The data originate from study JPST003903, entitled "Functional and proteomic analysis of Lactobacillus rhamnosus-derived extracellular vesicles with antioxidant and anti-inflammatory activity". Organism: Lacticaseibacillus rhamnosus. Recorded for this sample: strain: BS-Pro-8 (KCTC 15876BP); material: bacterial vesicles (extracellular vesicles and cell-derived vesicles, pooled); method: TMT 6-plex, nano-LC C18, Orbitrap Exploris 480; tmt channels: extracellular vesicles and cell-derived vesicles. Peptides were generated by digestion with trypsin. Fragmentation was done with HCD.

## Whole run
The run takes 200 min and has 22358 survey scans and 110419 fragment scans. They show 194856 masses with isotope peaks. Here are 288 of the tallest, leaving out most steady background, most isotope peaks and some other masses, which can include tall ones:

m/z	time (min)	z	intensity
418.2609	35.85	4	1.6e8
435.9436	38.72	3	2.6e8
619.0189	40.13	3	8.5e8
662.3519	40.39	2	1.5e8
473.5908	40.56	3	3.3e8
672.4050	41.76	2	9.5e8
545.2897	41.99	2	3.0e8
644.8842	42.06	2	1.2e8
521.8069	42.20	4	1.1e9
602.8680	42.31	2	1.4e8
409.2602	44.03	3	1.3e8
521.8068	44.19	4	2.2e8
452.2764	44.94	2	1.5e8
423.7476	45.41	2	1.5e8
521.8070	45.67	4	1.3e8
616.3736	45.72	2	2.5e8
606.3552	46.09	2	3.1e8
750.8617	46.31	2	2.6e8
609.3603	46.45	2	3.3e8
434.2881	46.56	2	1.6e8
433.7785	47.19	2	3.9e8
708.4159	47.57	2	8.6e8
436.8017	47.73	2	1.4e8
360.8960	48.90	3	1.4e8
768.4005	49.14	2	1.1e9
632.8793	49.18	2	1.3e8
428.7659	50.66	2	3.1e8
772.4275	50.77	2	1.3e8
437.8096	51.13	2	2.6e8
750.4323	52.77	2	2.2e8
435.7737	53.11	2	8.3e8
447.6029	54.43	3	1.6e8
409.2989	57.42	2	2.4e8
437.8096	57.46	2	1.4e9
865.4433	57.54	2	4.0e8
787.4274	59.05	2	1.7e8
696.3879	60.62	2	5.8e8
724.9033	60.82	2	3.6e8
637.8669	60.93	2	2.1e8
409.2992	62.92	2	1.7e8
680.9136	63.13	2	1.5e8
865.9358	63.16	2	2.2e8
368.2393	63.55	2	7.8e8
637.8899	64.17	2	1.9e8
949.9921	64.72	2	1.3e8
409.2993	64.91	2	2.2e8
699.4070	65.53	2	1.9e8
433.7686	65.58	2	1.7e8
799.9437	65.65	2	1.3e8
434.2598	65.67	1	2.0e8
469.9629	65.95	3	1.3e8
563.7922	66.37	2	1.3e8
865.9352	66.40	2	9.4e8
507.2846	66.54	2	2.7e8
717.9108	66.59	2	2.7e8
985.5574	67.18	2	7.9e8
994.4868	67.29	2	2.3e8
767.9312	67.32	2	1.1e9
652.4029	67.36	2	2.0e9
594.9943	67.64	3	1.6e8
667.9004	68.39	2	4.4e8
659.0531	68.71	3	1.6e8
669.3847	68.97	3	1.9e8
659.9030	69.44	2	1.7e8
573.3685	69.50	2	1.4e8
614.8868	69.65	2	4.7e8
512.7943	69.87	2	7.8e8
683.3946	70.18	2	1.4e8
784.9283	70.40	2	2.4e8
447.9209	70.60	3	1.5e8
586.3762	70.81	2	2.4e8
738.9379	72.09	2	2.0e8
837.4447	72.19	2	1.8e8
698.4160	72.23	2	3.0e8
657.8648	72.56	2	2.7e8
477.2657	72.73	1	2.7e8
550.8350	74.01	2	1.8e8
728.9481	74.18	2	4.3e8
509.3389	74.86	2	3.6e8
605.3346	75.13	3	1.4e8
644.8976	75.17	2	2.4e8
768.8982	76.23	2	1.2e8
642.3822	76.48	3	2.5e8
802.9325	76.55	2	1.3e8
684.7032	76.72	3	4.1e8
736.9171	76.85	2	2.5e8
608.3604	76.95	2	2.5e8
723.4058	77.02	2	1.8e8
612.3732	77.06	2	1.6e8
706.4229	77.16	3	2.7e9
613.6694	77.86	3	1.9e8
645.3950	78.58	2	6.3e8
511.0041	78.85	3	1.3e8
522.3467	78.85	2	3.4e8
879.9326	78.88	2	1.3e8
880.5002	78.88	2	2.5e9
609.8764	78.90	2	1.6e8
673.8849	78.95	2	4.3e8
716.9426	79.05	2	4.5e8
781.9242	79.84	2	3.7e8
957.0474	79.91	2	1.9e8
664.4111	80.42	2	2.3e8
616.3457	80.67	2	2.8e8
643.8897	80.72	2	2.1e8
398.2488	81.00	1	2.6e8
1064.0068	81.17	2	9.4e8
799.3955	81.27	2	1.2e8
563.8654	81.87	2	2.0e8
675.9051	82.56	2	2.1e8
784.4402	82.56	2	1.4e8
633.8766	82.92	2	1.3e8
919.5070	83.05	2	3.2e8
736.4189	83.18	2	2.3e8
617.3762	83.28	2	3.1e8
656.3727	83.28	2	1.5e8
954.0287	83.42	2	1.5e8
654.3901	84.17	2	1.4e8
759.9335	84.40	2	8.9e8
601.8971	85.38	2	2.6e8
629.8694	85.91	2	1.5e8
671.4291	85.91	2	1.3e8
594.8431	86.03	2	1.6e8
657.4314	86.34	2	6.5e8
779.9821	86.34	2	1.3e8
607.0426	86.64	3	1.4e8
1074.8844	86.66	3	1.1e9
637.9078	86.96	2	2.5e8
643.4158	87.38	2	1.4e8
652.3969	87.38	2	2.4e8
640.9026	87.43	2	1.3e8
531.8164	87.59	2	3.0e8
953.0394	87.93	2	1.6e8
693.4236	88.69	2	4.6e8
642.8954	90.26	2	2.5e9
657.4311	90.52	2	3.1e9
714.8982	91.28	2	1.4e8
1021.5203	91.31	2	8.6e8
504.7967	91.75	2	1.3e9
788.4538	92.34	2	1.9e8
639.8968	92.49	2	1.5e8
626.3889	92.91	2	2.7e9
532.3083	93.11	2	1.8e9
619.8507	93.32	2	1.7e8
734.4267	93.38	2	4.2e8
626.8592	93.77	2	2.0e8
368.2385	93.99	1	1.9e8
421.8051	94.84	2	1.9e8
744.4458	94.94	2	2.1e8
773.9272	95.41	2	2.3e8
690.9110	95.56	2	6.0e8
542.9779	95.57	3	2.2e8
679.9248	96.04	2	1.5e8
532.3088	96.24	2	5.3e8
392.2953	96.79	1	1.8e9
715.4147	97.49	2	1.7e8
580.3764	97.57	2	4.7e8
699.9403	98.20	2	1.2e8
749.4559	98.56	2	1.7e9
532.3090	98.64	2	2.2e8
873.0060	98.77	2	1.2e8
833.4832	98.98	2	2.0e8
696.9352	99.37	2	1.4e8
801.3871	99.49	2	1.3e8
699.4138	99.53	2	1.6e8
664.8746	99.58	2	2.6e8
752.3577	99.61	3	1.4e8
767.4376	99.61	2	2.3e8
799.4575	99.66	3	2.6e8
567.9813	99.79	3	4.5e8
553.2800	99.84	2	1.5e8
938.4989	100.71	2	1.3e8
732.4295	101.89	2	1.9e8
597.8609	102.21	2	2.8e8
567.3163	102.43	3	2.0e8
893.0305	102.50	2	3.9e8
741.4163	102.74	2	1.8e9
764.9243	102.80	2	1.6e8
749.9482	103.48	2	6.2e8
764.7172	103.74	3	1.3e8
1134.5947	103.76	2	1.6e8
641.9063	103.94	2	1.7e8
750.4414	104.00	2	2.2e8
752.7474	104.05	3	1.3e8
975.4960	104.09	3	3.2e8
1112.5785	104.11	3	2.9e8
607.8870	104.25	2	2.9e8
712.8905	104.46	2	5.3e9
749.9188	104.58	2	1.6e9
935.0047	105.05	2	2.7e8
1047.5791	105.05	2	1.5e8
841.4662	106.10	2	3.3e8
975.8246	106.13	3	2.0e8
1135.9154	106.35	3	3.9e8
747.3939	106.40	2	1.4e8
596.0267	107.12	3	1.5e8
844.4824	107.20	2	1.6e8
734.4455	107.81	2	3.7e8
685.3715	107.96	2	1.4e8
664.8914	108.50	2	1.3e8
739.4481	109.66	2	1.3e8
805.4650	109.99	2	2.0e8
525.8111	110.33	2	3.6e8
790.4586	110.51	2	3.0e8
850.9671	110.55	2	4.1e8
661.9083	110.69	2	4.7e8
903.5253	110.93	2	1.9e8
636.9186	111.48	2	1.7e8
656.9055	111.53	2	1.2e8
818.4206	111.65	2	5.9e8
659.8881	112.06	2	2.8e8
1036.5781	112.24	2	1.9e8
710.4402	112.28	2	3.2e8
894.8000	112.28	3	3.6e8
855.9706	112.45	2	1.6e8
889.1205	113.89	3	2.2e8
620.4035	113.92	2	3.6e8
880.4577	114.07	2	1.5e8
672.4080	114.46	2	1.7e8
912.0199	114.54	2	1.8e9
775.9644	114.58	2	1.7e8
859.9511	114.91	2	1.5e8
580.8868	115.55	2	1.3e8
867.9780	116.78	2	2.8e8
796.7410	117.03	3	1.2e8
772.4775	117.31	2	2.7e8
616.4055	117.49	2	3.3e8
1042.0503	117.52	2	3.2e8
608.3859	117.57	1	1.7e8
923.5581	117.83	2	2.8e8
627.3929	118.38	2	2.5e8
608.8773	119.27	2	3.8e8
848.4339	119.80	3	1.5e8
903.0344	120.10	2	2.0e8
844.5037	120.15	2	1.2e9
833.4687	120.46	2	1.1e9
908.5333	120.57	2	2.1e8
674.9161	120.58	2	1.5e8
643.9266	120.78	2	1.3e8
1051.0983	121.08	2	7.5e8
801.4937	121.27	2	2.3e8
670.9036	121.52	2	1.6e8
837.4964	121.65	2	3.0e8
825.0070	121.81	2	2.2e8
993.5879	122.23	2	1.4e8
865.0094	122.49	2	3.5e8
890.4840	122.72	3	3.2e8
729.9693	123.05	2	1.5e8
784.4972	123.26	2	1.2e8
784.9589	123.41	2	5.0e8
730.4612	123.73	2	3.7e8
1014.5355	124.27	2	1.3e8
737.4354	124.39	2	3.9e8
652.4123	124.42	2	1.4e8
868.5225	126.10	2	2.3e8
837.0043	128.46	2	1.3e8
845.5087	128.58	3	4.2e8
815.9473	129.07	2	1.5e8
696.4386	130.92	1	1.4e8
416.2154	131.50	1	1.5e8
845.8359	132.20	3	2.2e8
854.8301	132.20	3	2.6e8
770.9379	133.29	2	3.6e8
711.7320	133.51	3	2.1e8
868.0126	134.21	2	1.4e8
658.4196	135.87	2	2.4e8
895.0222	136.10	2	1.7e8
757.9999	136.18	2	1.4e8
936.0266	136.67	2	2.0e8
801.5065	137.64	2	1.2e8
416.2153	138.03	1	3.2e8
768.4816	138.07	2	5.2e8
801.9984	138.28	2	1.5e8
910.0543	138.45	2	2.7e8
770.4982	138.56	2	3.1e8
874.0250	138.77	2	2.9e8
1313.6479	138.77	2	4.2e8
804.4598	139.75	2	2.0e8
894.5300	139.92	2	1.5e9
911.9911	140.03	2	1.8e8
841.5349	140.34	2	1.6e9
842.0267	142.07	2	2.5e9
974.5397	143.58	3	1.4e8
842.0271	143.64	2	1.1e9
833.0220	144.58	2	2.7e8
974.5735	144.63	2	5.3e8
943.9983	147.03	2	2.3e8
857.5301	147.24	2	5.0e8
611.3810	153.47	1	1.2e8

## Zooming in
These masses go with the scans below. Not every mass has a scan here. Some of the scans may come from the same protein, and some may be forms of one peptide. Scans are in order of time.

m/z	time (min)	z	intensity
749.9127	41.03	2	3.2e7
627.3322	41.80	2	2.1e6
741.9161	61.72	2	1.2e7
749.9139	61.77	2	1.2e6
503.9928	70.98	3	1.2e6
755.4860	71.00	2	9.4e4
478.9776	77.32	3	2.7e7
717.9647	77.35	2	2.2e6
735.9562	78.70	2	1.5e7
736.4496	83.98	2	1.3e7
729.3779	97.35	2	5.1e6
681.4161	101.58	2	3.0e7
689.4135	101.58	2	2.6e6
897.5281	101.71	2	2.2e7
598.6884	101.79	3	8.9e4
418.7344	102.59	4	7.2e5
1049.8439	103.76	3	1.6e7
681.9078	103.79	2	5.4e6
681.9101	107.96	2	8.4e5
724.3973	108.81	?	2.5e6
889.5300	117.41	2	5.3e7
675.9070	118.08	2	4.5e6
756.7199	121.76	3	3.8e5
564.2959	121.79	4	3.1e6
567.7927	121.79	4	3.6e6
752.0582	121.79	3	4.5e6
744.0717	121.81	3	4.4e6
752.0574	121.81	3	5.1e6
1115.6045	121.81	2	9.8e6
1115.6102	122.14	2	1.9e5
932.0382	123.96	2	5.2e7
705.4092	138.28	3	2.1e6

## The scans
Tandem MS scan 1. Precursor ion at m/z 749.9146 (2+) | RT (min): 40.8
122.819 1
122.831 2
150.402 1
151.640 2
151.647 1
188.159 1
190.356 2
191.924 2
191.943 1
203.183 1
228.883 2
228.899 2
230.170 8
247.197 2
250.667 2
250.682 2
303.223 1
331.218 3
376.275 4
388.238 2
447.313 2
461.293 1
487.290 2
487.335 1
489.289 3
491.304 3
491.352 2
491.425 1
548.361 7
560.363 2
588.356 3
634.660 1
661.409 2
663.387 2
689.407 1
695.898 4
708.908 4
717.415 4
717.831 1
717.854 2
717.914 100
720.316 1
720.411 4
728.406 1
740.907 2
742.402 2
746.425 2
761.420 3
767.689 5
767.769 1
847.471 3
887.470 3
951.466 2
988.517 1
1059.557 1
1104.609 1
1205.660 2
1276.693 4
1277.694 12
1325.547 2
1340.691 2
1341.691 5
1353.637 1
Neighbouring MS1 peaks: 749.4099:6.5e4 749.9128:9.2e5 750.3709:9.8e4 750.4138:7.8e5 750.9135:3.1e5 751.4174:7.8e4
Proposed peptide: [+229.1629]-TGTVTM[+15.9949]DTAK[+229.1629]
Confidence: very likely, 90%
Peak labels:
* 230.17 = cleaved tag
* 303.22 = a1
* 331.22 = b1
* 376.28 = y1
* 388.24 = b2
* 447.31 = y2
* 461.29 = a3
* 489.29 = b3
* 548.36 = y3
* 560.36 = a4
* 588.36 = b4
* 661.41 = a5
* 663.39 = y4
* 689.41 = b5
* 717.91 = prec-64^2+
* 740.91 = prec-18^2+
* 746.43 = y5-64
* 847.47 = y6-64
* 887.47 = b7-64
* 951.47 = b7
* 988.52 = b8-64
* 1059.56 = b9-64
* 1104.61 = y9-64

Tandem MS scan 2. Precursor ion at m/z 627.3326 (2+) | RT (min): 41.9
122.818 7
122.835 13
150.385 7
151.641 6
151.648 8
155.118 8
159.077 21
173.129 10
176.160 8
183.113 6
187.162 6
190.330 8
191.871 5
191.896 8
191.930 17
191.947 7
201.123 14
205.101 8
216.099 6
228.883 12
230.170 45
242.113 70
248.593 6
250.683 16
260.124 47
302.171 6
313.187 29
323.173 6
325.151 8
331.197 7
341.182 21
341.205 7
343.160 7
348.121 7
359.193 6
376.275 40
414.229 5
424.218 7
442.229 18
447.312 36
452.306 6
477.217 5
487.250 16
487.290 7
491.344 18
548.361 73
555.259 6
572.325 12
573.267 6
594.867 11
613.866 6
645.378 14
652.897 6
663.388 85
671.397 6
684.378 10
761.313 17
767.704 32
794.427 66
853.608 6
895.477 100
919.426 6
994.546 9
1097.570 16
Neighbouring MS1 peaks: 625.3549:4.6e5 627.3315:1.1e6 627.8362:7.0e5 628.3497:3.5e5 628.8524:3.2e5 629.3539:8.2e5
Compared with scan 1, this peptide measures about 245.16 Da lighter. Shared peaks include that scan's y1, y2, y3 and y4.
Proposed peptide: TGTVTMDTAK[+229.1629]
Confidence: near certain, 99%
Peak labels:
* 159.08 = b2
* 173.13 = TV-28 internal
* 183.11 = TV-18 internal
* 201.12 = TV internal
* 230.17 = cleaved tag
* 242.11 = b3-18
* 260.12 = b3
* 302.17 = TVT internal
* 331.20 = a4
* 341.18 = b4-18
* 348.12 = TMD internal
* 359.19 = b4
* 376.28 = y1
* 442.23 = b5-18
* 447.31 = y2
* 548.36 = y3
* 573.27 = b6-18
* 645.38 = y4-18
* 663.39 = y4
* 794.43 = y5
* 895.48 = y6
* 994.55 = y7

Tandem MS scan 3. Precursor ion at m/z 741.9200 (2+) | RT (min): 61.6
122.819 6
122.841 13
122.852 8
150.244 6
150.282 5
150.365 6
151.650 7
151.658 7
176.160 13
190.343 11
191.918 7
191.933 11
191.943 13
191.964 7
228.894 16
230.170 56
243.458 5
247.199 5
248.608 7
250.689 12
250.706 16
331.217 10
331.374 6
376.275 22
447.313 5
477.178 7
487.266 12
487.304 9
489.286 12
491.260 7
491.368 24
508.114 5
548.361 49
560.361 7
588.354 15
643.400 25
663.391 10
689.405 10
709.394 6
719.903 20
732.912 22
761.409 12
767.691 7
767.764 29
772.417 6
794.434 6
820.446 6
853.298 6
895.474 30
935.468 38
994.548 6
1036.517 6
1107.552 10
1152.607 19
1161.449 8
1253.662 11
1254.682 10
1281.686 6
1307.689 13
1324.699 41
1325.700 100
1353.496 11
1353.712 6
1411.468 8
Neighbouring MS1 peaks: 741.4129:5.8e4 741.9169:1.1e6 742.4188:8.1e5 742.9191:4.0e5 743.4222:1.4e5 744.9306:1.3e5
Relative to scan 2, this peptide measures about 229.17 Da heavier. Shared peaks include that scan's y1, y2, y3, y4, y5, y6 and y7. Shifted by that mass: scan 2's b4 to 588.35.
Proposed peptide: [+229.1629]-TGTVTMDTAK[+229.1629]
Confidence: near certain, 99%
Peak labels:
* 230.17 = cleaved tag
* 331.22 = b1
* 376.28 = y1
* 447.31 = y2
* 489.29 = b3
* 548.36 = y3
* 560.36 = a4
* 588.35 = b4
* 663.39 = y4
* 689.41 = b5
* 732.91 = prec-18^2+
* 794.43 = y5
* 820.45 = b6
* 895.47 = y6
* 935.47 = b7
* 994.55 = y7
* 1036.52 = b8
* 1107.55 = b9
* 1152.61 = y9

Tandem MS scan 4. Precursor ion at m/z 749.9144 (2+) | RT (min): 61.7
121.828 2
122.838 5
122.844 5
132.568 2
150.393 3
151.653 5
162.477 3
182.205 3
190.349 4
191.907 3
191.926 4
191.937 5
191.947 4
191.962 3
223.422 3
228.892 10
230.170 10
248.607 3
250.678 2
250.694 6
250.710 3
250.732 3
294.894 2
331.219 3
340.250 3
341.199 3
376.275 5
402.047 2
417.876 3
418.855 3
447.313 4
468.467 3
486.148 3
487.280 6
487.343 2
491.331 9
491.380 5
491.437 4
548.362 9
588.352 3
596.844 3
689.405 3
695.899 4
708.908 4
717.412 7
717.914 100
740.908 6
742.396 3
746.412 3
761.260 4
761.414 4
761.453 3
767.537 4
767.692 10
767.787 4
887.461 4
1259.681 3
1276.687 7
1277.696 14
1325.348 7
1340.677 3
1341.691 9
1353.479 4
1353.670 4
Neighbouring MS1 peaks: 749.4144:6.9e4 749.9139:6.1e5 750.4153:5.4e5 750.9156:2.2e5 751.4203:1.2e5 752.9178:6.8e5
The same precursor as scan 1, but 21 min later. Recurring here: scan 1's b1, b4, b5, y1, y2 and y3.
Proposed peptide: [+229.1629]-TGTVTM[+15.9949]DTAK[+229.1629]
Confidence: very likely, 90%
Peak labels:
* 230.17 = cleaved tag
* 331.22 = b1
* 376.28 = y1
* 447.31 = y2
* 548.36 = y3
* 588.35 = b4
* 689.41 = b5
* 717.91 = prec-64^2+
* 740.91 = prec-18^2+

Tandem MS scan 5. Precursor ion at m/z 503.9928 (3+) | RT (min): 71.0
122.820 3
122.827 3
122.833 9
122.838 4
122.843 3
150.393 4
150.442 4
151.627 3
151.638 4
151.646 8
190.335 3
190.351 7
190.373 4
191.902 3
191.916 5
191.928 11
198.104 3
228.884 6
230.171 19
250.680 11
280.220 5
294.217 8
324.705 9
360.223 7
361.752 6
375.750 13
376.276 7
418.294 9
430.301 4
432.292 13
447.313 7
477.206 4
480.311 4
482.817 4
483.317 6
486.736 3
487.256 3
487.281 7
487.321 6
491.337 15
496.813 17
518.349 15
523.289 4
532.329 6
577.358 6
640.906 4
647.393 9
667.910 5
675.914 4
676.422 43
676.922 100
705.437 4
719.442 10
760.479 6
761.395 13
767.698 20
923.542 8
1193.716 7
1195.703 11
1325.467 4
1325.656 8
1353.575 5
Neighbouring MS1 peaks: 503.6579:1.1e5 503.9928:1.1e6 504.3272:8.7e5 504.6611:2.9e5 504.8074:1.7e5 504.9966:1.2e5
Proposed peptide: [+229.1629]-K[+229.1629]YLEAAK[+229.1629]
Confidence: near certain, 99%
Peak labels:
* 230.17 = cleaved tag
* 294.22 = b1^2+
* 375.75 = b2^2+
* 376.28 = y1
* 432.29 = b3^2+
* 447.31 = y2
* 496.81 = b4^2+
* 518.35 = y3
* 532.33 = b5^2+
* 647.39 = y4
* 760.48 = y5
* 923.54 = y6

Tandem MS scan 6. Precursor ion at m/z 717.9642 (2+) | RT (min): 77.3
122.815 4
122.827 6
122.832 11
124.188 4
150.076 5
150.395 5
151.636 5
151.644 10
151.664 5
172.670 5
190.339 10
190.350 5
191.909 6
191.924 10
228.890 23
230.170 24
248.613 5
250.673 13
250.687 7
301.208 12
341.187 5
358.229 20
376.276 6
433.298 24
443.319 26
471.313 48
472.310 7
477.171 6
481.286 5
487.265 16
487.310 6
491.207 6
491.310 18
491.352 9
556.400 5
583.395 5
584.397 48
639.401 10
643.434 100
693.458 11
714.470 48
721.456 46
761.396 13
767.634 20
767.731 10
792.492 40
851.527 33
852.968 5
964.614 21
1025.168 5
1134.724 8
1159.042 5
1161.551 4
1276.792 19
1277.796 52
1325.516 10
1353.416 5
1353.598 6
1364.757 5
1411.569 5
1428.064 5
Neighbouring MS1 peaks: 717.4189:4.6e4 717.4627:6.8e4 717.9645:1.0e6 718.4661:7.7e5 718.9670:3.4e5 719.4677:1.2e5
Proposed peptide: [+229.1629]-AGIIHAPIGK[+229.1629]
Confidence: near certain, 99%
Peak labels:
* 230.17 = cleaved tag
* 301.21 = b1
* 358.23 = b2
* 376.28 = y1
* 433.30 = y2
* 443.32 = a3
* 471.31 = b3
* 556.40 = a4
* 584.40 = b4
* 643.43 = y4
* 693.46 = a5
* 714.47 = y5
* 721.46 = b5
* 792.49 = b6
* 851.53 = y6
* 964.61 = y7
* 1134.72 = y9

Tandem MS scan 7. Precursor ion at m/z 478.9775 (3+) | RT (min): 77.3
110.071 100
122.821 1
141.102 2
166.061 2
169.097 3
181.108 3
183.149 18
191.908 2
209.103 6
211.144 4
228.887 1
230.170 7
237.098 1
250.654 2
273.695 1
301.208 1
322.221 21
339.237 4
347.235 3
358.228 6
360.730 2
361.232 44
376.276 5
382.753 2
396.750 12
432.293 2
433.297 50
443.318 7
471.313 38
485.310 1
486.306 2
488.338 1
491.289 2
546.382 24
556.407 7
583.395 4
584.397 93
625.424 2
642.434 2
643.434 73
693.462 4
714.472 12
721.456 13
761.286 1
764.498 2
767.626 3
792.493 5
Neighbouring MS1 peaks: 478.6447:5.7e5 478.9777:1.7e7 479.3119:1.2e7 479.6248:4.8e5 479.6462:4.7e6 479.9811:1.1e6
Same neutral mass as scan 6, in a different charge state and at about the same time. Recurring here: that scan's b3, b4, b5, b6, y1, y2, y4 and y5.
Proposed peptide: [+229.1629]-AGIIHAPIGK[+229.1629]
Confidence: near certain, 99%
Peak labels:
* 110.07 = H immonium
* 141.10 = AP-28 internal
* 169.10 = AP internal
* 181.11 = HA-28 internal
* 183.15 = PI-28 internal
* 209.10 = HA internal
* 211.14 = PI internal
* 230.17 = cleaved tag
* 273.70 = y3^2+
* 301.21 = b1
* 322.22 = y4^2+
* 358.23 = b2
* 361.23 = b5^2+
* 376.28 = y1
* 396.75 = b6^2+
* 433.30 = y2
* 443.32 = a3
* 471.31 = b3
* 546.38 = y3
* 584.40 = b4
* 625.42 = y4-18
* 643.43 = y4
* 693.46 = a5
* 714.47 = y5
* 721.46 = b5
* 764.50 = a6
* 792.49 = b6

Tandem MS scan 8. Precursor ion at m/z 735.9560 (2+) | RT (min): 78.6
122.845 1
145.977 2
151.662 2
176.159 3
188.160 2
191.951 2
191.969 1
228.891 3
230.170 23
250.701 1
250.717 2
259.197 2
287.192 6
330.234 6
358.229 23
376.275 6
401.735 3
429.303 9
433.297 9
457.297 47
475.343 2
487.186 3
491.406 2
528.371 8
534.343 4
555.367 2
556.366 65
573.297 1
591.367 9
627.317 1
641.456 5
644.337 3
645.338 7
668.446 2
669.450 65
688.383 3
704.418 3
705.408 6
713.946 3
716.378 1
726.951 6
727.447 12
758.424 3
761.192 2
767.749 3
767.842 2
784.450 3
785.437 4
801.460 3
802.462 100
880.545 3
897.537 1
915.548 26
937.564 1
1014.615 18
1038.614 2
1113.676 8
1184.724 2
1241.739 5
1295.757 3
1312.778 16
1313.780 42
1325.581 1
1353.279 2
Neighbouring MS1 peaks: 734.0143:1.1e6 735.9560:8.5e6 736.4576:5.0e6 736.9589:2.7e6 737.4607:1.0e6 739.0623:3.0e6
Proposed peptide: [+229.1629]-GAVVLPNGTGK[+229.1629]
Confidence: near certain, 99%
Peak labels:
* 230.17 = cleaved tag
* 259.20 = a1
* 287.19 = b1
* 330.23 = a2
* 358.23 = b2
* 376.28 = y1
* 401.74 = y6^2+
* 429.30 = a3
* 433.30 = y2
* 457.30 = b3
* 528.37 = a4
* 534.34 = y3
* 556.37 = b4
* 591.37 = y4
* 641.46 = a5
* 669.45 = b5
* 688.38 = y5-17
* 705.41 = y5
* 726.95 = prec-18^2+
* 727.45 = prec-17^2+
* 784.45 = y6-18
* 785.44 = y6-17
* 802.46 = y6
* 880.55 = b7
* 897.54 = y7-18
* 915.55 = y7
* 937.56 = b8
* 1014.62 = y8
* 1038.61 = b9
* 1113.68 = y9
* 1184.72 = y10

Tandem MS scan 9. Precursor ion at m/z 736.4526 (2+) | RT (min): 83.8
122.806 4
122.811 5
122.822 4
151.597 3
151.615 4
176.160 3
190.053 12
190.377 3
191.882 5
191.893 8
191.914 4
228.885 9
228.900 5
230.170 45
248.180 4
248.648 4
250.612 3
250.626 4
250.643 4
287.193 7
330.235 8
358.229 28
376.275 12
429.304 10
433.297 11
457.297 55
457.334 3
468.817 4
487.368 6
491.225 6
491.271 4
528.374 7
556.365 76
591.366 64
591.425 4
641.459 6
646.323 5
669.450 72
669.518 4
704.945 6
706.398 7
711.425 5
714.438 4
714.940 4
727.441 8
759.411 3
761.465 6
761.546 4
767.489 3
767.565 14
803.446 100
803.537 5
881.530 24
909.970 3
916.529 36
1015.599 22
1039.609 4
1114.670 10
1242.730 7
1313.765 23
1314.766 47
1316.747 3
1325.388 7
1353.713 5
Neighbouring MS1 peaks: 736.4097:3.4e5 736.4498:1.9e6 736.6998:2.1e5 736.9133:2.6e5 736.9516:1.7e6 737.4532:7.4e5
Relative to scan 8, the neutral mass is about 0.99 Da heavier. Recurring here: scan 8's b1, b2, b3, b4, b5, y1, y2 and y4. Moved by the same mass: that scan's b7 to 881.53, y5 to 706.40, y6 to 803.45, y7 to 916.53, y8 to 1015.60.
Proposed peptide: [+229.1629]-GAVVLPN[+0.9840]GTGK[+229.1629]
Confidence: near certain, 99%
Peak labels:
* 230.17 = cleaved tag
* 287.19 = b1
* 330.24 = a2
* 358.23 = b2
* 376.28 = y1
* 429.30 = a3
* 433.30 = y2
* 457.30 = b3
* 528.37 = a4
* 556.37 = b4
* 591.37 = y4
* 641.46 = a5
* 669.45 = b5
* 706.40 = y5
* 727.44 = prec-18^2+
* 803.45 = y6
* 881.53 = b7
* 916.53 = y7
* 1015.60 = y8
* 1114.67 = y9

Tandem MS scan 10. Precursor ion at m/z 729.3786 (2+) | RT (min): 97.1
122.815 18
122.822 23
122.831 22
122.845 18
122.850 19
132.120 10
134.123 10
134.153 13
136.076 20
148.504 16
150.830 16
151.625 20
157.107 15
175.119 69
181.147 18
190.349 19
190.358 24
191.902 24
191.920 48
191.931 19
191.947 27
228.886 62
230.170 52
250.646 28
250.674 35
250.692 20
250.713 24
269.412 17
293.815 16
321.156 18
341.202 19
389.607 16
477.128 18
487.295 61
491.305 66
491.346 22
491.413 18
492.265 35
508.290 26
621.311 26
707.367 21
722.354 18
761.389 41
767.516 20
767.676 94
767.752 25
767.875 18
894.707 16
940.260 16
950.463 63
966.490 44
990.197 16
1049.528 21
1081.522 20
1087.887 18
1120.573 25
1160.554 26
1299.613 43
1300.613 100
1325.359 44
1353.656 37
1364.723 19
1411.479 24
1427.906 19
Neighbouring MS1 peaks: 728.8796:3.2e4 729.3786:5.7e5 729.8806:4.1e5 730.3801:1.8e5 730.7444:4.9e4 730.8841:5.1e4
Proposed peptide: [+229.1629]-FDETVEVAYR
Confidence: near certain, 99%
Peak labels:
* 136.08 = Y immonium
* 157.11 = y1-18
* 175.12 = y1
* 230.17 = cleaved tag
* 321.16 = y2-17
* 492.27 = b2
* 508.29 = y4
* 621.31 = b3
* 722.35 = b4
* 950.46 = b6
* 966.49 = y8
* 1049.53 = b7
* 1081.52 = y9
* 1120.57 = b8

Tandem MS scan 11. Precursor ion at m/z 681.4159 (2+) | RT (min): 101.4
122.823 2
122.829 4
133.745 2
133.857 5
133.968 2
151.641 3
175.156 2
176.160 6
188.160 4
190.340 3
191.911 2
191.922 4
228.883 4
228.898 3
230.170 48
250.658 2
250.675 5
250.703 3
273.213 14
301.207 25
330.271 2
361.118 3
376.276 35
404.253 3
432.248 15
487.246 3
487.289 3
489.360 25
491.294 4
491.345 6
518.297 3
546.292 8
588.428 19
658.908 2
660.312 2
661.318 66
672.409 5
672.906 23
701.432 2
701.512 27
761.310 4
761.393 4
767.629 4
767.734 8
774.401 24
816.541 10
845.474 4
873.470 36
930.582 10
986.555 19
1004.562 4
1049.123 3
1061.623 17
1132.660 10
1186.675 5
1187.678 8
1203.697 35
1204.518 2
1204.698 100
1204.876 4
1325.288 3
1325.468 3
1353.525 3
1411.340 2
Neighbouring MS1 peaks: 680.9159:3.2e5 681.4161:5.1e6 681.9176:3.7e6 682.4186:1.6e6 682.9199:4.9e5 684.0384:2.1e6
Proposed peptide: [+229.1629]-AMNDIVLK[+229.1629]
Confidence: near certain, 99%
Peak labels:
* 230.17 = cleaved tag
* 273.21 = a1
* 301.21 = b1
* 361.12 = MND internal
* 376.28 = y1
* 404.25 = a2
* 432.25 = b2
* 489.36 = y2
* 518.30 = a3
* 546.29 = b3
* 588.43 = y3
* 661.32 = b4
* 672.41 = prec-18^2+
* 672.91 = prec-17^2+
* 701.51 = y4
* 774.40 = b5
* 816.54 = y5
* 845.47 = a6
* 873.47 = b6
* 930.58 = y6
* 986.56 = b7
* 1061.62 = y7

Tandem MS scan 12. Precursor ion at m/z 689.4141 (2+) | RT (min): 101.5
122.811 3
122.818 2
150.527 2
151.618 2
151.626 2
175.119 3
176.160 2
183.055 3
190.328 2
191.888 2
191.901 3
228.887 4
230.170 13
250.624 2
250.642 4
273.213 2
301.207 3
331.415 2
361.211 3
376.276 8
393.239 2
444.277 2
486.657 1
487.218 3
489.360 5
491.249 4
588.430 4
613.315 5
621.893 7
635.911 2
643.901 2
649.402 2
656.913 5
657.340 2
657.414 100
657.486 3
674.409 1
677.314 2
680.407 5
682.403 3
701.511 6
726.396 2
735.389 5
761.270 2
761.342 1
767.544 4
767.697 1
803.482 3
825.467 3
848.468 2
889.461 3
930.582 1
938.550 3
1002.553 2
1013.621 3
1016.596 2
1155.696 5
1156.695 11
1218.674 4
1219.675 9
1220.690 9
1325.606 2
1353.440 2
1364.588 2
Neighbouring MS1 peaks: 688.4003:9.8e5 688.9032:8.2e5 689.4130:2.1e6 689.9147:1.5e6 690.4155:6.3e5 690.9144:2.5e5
Relative to scan 11, this peptide measures about 16.00 Da heavier. Recurring here: scan 11's b1, y1, y2, y3, y4 and y6. Moved by the same mass: that scan's b4 to 677.31, b6 to 889.46, b7 to 1002.55.
Proposed peptide: [+229.1629]-AM[+15.9949]NDIVLK[+229.1629]
Confidence: very likely, 90%
Peak labels:
* 230.17 = cleaved tag
* 273.21 = a1
* 301.21 = b1
* 376.28 = y1
* 489.36 = y2
* 588.43 = y3
* 613.32 = b4-64
* 657.41 = prec-64^2+
* 677.31 = b4
* 680.41 = prec-18^2+
* 701.51 = y4
* 726.40 = b5-64
* 825.47 = b6-64
* 889.46 = b6
* 930.58 = y6
* 938.55 = b7-64
* 1002.55 = b7
* 1013.62 = y7-64

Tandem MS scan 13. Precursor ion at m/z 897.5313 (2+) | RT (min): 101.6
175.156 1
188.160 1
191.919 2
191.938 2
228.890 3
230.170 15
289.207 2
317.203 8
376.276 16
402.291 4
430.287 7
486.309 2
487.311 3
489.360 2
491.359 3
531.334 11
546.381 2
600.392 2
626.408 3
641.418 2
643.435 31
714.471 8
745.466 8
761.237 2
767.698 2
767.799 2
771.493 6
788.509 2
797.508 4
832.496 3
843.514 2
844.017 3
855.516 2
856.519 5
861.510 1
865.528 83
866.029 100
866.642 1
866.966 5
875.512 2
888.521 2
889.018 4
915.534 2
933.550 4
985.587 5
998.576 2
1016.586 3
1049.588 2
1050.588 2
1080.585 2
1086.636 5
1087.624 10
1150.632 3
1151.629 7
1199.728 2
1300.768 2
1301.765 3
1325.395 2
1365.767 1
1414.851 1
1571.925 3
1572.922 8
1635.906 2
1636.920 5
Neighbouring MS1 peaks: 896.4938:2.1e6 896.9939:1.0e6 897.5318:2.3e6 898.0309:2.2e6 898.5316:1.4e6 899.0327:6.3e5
Proposed peptide: [+229.1629]-SLTLTSTM[+15.9949]APGIK[+229.1629]
Confidence: near certain, 99%
Peak labels:
* 230.17 = cleaved tag
* 289.21 = a1
* 317.20 = b1
* 376.28 = y1
* 402.29 = a2
* 430.29 = b2
* 489.36 = y2
* 531.33 = b3
* 546.38 = y3
* 626.41 = b4-18
* 643.44 = y4
* 714.47 = y5
* 745.47 = b5
* 797.51 = y6-64
* 832.50 = b6
* 861.51 = y6
* 865.53 = prec-64^2+
* 866.03 = prec-64^2+ iso1
* 888.52 = prec-18^2+
* 889.02 = prec-17^2+
* 915.53 = b7-18
* 933.55 = b7
* 985.59 = y8-64
* 1016.59 = b8-64
* 1049.59 = y8
* 1050.59 = y8 iso1
* 1080.59 = b8
* 1086.64 = y9-64
* 1087.62 = b9-64
* 1150.63 = y9
* 1151.63 = b9
* 1199.73 = y10-64
* 1300.77 = y11-64
* 1301.77 = y11-64 iso1

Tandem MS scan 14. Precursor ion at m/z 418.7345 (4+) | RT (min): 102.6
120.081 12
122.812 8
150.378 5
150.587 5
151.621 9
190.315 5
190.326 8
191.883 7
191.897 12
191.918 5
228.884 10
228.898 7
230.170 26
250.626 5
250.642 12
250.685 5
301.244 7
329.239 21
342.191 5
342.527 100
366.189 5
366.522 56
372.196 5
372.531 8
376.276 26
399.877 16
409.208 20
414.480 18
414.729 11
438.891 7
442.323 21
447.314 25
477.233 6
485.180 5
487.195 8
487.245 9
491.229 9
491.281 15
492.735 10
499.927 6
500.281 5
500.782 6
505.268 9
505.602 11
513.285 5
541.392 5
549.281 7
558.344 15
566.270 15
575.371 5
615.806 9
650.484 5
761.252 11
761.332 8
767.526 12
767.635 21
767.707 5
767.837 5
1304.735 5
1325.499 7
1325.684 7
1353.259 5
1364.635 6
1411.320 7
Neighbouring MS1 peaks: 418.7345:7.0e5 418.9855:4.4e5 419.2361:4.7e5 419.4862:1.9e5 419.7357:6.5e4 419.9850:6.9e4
Proposed peptide: [+229.1629]-VIVFAQGDQAK[+229.1629] plus a calcium ion in place of two protons (+37.947 Da), site not determined
Confidence: very likely, 90%
Peak labels:
* 120.08 = F immonium
* 230.17 = cleaved tag
* 301.24 = a1
* 329.24 = b1
* 376.28 = y1
* 414.48 = prec-17^4+
* 414.73 = prec-17^4+ iso1
* 442.32 = b2
* 447.31 = y2
* 492.74 = y7^2+
* 541.39 = b3
* 558.34 = y3-17
* 566.27 = y8^2+
* 575.37 = y3
* 615.81 = y9^2+
* 1325.68 = y10-18

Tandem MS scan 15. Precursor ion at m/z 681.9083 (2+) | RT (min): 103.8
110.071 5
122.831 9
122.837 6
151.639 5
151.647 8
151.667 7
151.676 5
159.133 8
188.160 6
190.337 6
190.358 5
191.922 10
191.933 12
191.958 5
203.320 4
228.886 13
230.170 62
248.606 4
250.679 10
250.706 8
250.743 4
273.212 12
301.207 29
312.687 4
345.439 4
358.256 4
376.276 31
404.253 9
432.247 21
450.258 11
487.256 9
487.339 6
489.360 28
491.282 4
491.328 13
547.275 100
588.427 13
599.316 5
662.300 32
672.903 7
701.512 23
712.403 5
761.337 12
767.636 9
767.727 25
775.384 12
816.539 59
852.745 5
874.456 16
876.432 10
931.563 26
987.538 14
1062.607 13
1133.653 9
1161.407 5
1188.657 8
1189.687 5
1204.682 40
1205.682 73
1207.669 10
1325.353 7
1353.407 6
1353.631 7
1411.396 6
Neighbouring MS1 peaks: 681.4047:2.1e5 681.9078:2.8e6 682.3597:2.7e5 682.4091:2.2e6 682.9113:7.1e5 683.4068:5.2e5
Relative to scan 11, the neutral mass is about 0.98 Da heavier. The peaks in common include that scan's b1, b2, y1, y2, y3, y4 and y5. Shifted by that mass: scan 11's b3 to 547.28, b4 to 662.30, b5 to 775.38, b6 to 874.46, b7 to 987.54.
Proposed peptide: [+229.1629]-AMN[+0.9840]DIVLK[+229.1629]
Confidence: near certain, 99%
Peak labels:
* 230.17 = cleaved tag
* 273.21 = a1
* 301.21 = b1
* 376.28 = y1
* 404.25 = a2
* 432.25 = b2
* 489.36 = y2
* 547.28 = b3
* 588.43 = y3
* 662.30 = b4
* 672.90 = prec-18^2+
* 701.51 = y4
* 775.38 = b5
* 816.54 = y5
* 874.46 = b6
* 931.56 = y6
* 987.54 = b7
* 1062.61 = y7

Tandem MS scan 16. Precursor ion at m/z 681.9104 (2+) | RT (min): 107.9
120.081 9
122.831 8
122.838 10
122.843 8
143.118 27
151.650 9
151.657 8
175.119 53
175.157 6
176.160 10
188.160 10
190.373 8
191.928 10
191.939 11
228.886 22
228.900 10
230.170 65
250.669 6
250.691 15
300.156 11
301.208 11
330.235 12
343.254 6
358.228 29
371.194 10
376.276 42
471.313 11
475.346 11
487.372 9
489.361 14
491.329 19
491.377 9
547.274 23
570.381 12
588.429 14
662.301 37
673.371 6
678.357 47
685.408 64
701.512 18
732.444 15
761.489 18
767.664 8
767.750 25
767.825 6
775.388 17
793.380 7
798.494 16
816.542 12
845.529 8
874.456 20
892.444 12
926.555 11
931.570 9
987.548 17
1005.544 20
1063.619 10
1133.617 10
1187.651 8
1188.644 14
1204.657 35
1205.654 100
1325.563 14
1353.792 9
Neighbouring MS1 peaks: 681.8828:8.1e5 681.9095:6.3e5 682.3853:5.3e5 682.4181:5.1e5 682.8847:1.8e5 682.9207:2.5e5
The same precursor as scan 15, but 4 min later. Recurring here: scan 15's b6, b7, y1, y2, y3, y4, y5 and y6.
Proposed peptide: [+229.1629]-AMN[+0.9840]DIVLK[+229.1629]
Confidence: near certain, 99%
Peak labels:
* 230.17 = cleaved tag
* 301.21 = b1
* 376.28 = y1
* 489.36 = y2
* 547.27 = b3
* 588.43 = y3
* 662.30 = b4
* 701.51 = y4
* 775.39 = b5
* 816.54 = y5
* 874.46 = b6
* 931.57 = y6
* 987.55 = b7

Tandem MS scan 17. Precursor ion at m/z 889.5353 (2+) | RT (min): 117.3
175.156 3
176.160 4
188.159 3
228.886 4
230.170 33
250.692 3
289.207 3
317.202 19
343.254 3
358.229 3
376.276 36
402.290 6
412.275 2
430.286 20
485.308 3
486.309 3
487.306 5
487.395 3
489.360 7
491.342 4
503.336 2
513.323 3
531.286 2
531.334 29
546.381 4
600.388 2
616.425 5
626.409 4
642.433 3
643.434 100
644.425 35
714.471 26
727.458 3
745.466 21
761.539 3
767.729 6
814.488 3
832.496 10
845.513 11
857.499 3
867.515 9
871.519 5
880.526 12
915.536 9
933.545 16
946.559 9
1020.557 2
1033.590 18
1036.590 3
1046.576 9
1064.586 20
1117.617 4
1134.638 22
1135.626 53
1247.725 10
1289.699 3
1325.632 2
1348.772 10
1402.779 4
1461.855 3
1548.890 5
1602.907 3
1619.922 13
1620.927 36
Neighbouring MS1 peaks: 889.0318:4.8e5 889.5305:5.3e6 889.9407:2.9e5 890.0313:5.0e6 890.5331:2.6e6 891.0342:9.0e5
Compared with scan 13, this peptide measures about 15.99 Da lighter. Recurring here: that scan's b5, b6, b7, y1, y2, y3, y4 and y5. Shifted by that mass: scan 13's b8 to 1064.59, b9 to 1135.63, y6 to 845.51, y8 to 1033.59, y9 to 1134.64.
Proposed peptide: [+229.1629]-SLTLTSTMAPGIK[+229.1629]
Confidence: very likely, 90%
Peak labels:
* 230.17 = cleaved tag
* 289.21 = a1
* 317.20 = b1
* 376.28 = y1
* 402.29 = a2
* 412.28 = b2-18
* 430.29 = b2
* 489.36 = y2
* 503.34 = a3
* 513.32 = b3-18
* 531.33 = b3
* 546.38 = y3
* 616.43 = a4
* 626.41 = b4-18
* 643.43 = y4
* 644.43 = b4
* 714.47 = y5
* 727.46 = b5-18
* 745.47 = b5
* 814.49 = b6-18
* 832.50 = b6
* 845.51 = y6
* 880.53 = prec-18^2+
* 915.54 = b7-18
* 933.55 = b7
* 946.56 = y7
* 1033.59 = y8
* 1036.59 = a8
* 1046.58 = b8-18
* 1064.59 = b8
* 1117.62 = b9-18
* 1134.64 = y9
* 1135.63 = b9
* 1247.73 = y10
* 1289.70 = b11
* 1348.77 = y11
* 1402.78 = b12
* 1461.86 = y12

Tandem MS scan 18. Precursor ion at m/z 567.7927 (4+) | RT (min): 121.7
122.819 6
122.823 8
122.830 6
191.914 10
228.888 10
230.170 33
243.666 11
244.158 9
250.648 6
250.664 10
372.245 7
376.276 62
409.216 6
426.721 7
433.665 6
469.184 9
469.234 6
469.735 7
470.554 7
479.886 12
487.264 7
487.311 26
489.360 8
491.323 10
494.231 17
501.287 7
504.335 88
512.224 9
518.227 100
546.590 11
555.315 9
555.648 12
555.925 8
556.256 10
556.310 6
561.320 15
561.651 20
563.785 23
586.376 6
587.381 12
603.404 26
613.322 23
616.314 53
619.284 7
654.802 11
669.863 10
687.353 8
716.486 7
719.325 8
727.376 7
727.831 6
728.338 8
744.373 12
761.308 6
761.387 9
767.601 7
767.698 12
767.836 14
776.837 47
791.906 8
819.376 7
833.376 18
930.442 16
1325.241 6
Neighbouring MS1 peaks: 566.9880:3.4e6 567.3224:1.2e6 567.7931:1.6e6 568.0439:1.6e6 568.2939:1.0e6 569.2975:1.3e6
Proposed peptide: [+229.1629]-AAEDAGADIVGAEDLVQK[+229.1629] + a calcium ion in place of two protons (+37.947 Da) (site open)
Confidence: very likely, 90%
Peak labels:
* 230.17 = cleaved tag
* 244.16 = y2-17^2+
* 372.25 = b2
* 376.28 = y1
* 487.31 = y2-17
* 501.29 = b3
* 504.34 = y2
* 563.79 = y8^2+
* 586.38 = y3-17
* 603.40 = y3
* 613.32 = y9^2+
* 616.31 = b4
* 669.86 = y10^2+
* 687.35 = b5
* 716.49 = y4
* 727.38 = y11^2+
* 744.37 = b6
* 930.44 = b8

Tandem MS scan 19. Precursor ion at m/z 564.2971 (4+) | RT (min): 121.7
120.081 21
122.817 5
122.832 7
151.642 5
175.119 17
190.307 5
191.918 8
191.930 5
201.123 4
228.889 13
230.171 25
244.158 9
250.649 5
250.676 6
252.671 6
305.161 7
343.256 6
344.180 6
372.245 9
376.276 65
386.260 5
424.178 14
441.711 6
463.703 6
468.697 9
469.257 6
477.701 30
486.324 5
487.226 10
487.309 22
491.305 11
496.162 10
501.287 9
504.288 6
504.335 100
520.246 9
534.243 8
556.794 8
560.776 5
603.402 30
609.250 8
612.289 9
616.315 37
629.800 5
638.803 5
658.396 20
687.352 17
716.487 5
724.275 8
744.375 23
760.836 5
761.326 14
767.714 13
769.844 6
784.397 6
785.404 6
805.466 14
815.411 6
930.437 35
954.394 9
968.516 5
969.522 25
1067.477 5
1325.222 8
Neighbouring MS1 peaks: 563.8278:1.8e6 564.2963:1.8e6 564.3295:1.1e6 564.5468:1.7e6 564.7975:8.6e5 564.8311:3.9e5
Against scan 18, the neutral mass is about 13.98 Da lighter. Recurring here: that scan's b3, b4, b5, b6, y1, y2, y3 and y4.
Proposed peptide: [+229.1629]-AAEDAGADIVGAEDLVQK[+229.1629] plus an aluminium ion in place of three protons (+23.958 Da), site not determined
Confidence: very likely, 90%
Peak labels:
* 230.17 = cleaved tag
* 244.16 = y2-17^2+
* 252.67 = y2^2+
* 372.25 = b2
* 376.28 = y1
* 486.32 = y2-18
* 487.31 = y2-17
* 501.29 = b3
* 504.34 = y2
* 603.40 = y3
* 616.32 = b4
* 687.35 = b5
* 716.49 = y4
* 744.38 = b6
* 815.41 = b7
* 954.39 = b8
* 1067.48 = b9

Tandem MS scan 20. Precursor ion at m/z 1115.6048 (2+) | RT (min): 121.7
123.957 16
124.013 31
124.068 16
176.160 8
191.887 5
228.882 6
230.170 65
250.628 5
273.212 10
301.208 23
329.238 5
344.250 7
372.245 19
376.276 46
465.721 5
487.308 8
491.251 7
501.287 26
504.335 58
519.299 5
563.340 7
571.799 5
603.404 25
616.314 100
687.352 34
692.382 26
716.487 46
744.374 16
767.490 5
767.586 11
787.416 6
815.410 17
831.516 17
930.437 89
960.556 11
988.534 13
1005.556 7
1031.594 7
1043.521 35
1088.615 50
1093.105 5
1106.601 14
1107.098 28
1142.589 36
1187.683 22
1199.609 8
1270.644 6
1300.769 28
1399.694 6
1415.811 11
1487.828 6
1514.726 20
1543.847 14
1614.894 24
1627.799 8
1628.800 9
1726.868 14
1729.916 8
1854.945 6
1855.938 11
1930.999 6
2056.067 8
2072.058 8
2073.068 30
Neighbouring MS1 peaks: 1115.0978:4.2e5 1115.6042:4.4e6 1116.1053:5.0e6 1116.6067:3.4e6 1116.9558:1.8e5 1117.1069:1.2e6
Compared with scan 19, the neutral mass is about 23.96 Da lighter. The peaks in common include that scan's b4, b5, b6, b7, y1, y2, y3 and y4. Shifted by that mass: scan 19's b8 to 930.44, b9 to 1043.52.
Proposed peptide: [+229.1629]-AAEDAGADIVGAEDLVQK[+229.1629]
Confidence: near certain, 99%
Peak labels:
* 230.17 = cleaved tag
* 273.21 = a1
* 301.21 = b1
* 344.25 = a2
* 372.25 = b2
* 376.28 = y1
* 487.31 = y2-17
* 501.29 = b3
* 504.34 = y2
* 603.40 = y3
* 616.31 = b4
* 687.35 = b5
* 716.49 = y4
* 744.37 = b6
* 787.42 = a7
* 815.41 = b7
* 831.52 = y5
* 930.44 = b8
* 960.56 = y6
* 1031.59 = y7
* 1043.52 = b9
* 1088.62 = y8
* 1106.60 = prec-18^2+
* 1107.10 = prec-17^2+
* 1142.59 = b10
* 1187.68 = y9
* 1199.61 = b11
* 1270.64 = b12
* 1300.77 = y10
* 1399.69 = b13
* 1514.73 = b14
* 1543.85 = y13
* 1614.89 = y14
* 1627.80 = b15
* 1628.80 = b15 iso1
* 1726.87 = b16
* 1729.92 = y15
* 1854.95 = b17
* 1855.94 = b17 iso1

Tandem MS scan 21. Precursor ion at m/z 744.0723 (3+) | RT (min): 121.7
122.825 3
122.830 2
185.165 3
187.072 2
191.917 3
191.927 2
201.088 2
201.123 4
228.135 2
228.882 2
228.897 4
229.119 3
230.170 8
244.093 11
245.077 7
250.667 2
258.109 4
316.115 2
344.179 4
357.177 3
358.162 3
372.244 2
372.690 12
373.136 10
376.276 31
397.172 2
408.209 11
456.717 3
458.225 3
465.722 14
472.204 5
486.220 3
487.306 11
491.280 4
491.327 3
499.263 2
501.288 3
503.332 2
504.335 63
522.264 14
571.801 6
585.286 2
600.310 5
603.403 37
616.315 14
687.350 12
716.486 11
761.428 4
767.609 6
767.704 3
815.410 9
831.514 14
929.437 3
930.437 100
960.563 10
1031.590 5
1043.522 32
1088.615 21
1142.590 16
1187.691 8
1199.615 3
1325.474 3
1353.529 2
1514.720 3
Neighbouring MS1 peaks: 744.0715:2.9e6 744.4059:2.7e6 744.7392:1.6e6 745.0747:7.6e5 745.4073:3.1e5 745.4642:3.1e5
Same neutral mass as scan 20, in a different charge state and at about the same time. Recurring here: that scan's y2, y3, y4, y5, y6, y7, y8 and y9.
Proposed peptide: [+229.1629]-AAEDAGADIVGAEDLVQK[+229.1629]
Confidence: near certain, 99%
Peak labels:
* 187.07 = DA internal
* 201.09 = AE internal
* 201.12 = DI-28 internal
* 228.14 = VQ internal
* 229.12 = DI internal
* 230.17 = cleaved tag
* 244.09 = DAG internal
* 245.08 = ED internal
* 258.11 = GAE internal
* 316.12 = AED internal
* 357.18 = GADI internal
* 358.16 = EDL internal
* 372.24 = b2
* 373.14 = EDAG internal
* 376.28 = y1
* 487.31 = y2-17
* 501.29 = b3
* 504.34 = y2
* 603.40 = y3
* 616.32 = b4
* 687.35 = b5
* 716.49 = y4
* 815.41 = b7
* 831.51 = y5
* 930.44 = b8
* 960.56 = y6
* 1031.59 = y7
* 1043.52 = b9
* 1088.62 = y8
* 1142.59 = b10
* 1187.69 = y9
* 1199.62 = b11
* 1514.72 = b14

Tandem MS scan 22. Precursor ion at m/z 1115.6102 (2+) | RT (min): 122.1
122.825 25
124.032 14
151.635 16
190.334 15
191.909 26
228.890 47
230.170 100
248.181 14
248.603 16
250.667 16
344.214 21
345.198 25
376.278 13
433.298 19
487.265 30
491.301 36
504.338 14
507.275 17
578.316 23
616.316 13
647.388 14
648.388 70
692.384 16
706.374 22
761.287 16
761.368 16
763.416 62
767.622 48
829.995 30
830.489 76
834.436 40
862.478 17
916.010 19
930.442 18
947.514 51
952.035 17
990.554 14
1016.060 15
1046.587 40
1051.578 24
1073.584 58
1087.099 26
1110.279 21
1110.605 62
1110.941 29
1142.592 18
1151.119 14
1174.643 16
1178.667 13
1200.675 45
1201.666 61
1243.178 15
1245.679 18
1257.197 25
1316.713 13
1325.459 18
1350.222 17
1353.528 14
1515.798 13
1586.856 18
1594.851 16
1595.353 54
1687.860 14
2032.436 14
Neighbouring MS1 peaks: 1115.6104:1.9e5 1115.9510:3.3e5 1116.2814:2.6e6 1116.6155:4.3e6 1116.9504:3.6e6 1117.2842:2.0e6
The same neutral mass as scan 21, in a different charge state and at about the same time. The peaks in common include that scan's b4, b8, b10, y1 and y2.
Proposed peptide: [+229.1629]-AAEDAGADIVGAEDLVQK[+229.1629]
Confidence: very likely, 90%
Peak labels:
* 230.17 = cleaved tag
* 376.28 = y1
* 504.34 = y2
* 616.32 = b4
* 930.44 = b8
* 1142.59 = b10

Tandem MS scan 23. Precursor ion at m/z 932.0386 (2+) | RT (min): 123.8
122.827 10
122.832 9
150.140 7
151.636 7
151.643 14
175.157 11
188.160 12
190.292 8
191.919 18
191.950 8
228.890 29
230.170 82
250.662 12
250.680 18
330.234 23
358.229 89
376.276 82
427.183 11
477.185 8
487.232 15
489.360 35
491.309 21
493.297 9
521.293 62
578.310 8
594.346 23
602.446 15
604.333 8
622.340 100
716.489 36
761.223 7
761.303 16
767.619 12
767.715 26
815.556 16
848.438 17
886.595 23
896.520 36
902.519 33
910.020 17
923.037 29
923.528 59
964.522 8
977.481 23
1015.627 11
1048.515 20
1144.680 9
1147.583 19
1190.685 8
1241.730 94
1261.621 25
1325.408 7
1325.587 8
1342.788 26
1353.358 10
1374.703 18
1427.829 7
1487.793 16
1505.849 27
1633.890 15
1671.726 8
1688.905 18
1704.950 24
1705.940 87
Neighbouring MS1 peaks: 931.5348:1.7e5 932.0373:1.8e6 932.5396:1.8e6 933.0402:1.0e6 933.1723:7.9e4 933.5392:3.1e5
Proposed peptide: [+229.1629]-QYTPEEAVNLLK[+229.1629]
Confidence: near certain, 99%
Peak labels:
* 230.17 = cleaved tag
* 330.23 = a1
* 358.23 = b1
* 376.28 = y1
* 427.18 = PEEA internal
* 489.36 = y2
* 493.30 = a2
* 521.29 = b2
* 594.35 = a3
* 602.45 = y3
* 604.33 = b3-18
* 622.34 = b3
* 716.49 = y4
* 815.56 = y5
* 848.44 = b5
* 886.60 = y6
* 923.04 = prec-18^2+
* 923.53 = prec-17^2+
* 977.48 = b6
* 1015.63 = y7
* 1048.52 = b7
* 1144.68 = y8
* 1147.58 = b8
* 1241.73 = y9
* 1261.62 = b9
* 1342.79 = y10
* 1374.70 = b10
* 1487.79 = b11
* 1505.85 = y11

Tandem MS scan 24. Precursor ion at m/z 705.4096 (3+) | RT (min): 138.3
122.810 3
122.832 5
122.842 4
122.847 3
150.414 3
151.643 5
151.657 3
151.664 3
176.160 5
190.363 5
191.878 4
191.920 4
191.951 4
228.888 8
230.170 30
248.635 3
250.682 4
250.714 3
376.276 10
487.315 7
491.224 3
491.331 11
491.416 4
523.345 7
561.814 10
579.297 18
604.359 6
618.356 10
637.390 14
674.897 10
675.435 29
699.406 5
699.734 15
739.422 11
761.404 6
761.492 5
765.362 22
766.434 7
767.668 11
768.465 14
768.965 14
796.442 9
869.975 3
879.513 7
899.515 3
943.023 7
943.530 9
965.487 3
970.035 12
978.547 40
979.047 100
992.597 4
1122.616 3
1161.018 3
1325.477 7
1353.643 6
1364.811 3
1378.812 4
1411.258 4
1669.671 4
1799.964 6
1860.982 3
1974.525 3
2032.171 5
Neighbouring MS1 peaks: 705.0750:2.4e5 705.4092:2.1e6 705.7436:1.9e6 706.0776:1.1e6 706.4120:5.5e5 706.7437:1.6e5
Proposed peptide: [+229.1629]-SFDADK[+229.1629]LLENFK[+229.1629]
Confidence: near certain, 99%
Peak labels:
* 230.17 = cleaved tag
* 376.28 = y1
* 523.35 = y2
* 561.81 = b6^2+
* 579.30 = b3
* 618.36 = b7^2+
* 637.39 = y3
* 674.90 = b8^2+
* 675.44 = y7^2+
* 699.41 = prec-18^3+
* 699.73 = prec-17^3+
* 739.42 = b9^2+
* 765.36 = b5
* 766.43 = y4
* 768.47 = y9^2+
* 768.97 = y9^2+ iso1
* 796.44 = b10^2+
* 869.98 = b11^2+
* 879.51 = y5
* 899.52 = y11^2+
* 992.60 = y6
* 1122.62 = b6

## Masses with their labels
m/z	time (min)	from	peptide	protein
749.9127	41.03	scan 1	[+229.1629]-TGTVTM[+15.9949]DTAK[+229.1629]	rplA
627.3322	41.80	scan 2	TGTVTMDTAK[+229.1629]	rplA
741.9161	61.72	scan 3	[+229.1629]-TGTVTMDTAK[+229.1629]	rplA
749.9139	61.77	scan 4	[+229.1629]-TGTVTM[+15.9949]DTAK[+229.1629]	rplA
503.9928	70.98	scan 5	[+229.1629]-K[+229.1629]YLEAAK[+229.1629]	rplA
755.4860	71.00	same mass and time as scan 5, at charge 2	[+229.1629]-K[+229.1629]YLEAAK[+229.1629]	rplA
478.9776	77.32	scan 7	[+229.1629]-AGIIHAPIGK[+229.1629]	rplA
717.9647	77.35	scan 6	[+229.1629]-AGIIHAPIGK[+229.1629]	rplA
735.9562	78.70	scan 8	[+229.1629]-GAVVLPNGTGK[+229.1629]	rplA
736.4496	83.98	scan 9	[+229.1629]-GAVVLPN[+0.9840]GTGK[+229.1629]	rplA
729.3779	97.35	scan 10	[+229.1629]-FDETVEVAYR	rplA
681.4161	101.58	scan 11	[+229.1629]-AMNDIVLK[+229.1629]	rplA
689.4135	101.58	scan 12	[+229.1629]-AM[+15.9949]NDIVLK[+229.1629]	rplA
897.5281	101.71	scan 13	[+229.1629]-SLTLTSTM[+15.9949]APGIK[+229.1629]	rplA
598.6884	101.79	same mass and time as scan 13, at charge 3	[+229.1629]-SLTLTSTM[+15.9949]APGIK[+229.1629]	rplA
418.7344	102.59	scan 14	[+229.1629]-VIVFAQGDQAK[+229.1629] and a calcium ion in place of two protons (+37.947 Da), position not fixed by the fragments	rplA
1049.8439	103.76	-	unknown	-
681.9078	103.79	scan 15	[+229.1629]-AMN[+0.9840]DIVLK[+229.1629]	rplA
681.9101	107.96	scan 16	[+229.1629]-AMN[+0.9840]DIVLK[+229.1629]	rplA
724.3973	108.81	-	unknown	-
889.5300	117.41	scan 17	[+229.1629]-SLTLTSTMAPGIK[+229.1629]	rplA
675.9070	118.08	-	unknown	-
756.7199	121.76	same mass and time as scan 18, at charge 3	[+229.1629]-AAEDAGADIVGAEDLVQK[+229.1629], carrying a calcium ion in place of two protons (+37.947 Da) at an undetermined site	rplA
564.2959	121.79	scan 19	[+229.1629]-AAEDAGADIVGAEDLVQK[+229.1629] and an aluminium ion in place of three protons (+23.958 Da), position not fixed by the fragments	rplA
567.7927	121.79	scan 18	[+229.1629]-AAEDAGADIVGAEDLVQK[+229.1629] plus a calcium ion in place of two protons (+37.947 Da), site not determined	rplA
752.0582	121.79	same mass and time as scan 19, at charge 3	[+229.1629]-AAEDAGADIVGAEDLVQK[+229.1629] + an aluminium ion in place of three protons (+23.958 Da) (site open)	rplA
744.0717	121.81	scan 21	[+229.1629]-AAEDAGADIVGAEDLVQK[+229.1629]	rplA
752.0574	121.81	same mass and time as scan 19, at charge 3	[+229.1629]-AAEDAGADIVGAEDLVQK[+229.1629] with an aluminium ion in place of three protons (+23.958 Da); the site is not settled	rplA
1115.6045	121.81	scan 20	[+229.1629]-AAEDAGADIVGAEDLVQK[+229.1629]	rplA
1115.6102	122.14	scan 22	[+229.1629]-AAEDAGADIVGAEDLVQK[+229.1629]	rplA
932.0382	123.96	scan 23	[+229.1629]-QYTPEEAVNLLK[+229.1629]	rplA
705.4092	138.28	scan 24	[+229.1629]-SFDADK[+229.1629]LLENFK[+229.1629]	rplA

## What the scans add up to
- Scans 1, 2, 3, 4, 5, 6, 7, 8, 9, 10, 11, 12, 13, 14, 15, 16, 17, 18, 19, 20, 21, 22, 23 and 24: 11 peptides of Large ribosomal subunit protein uL1 (rplA, A0A0D6U4U2). These scans cover residues 7-13, 20-31, 38-47, 61-71, 75-103, 142-151, 168-177, 179-198 and 211-223 of its 229 residues.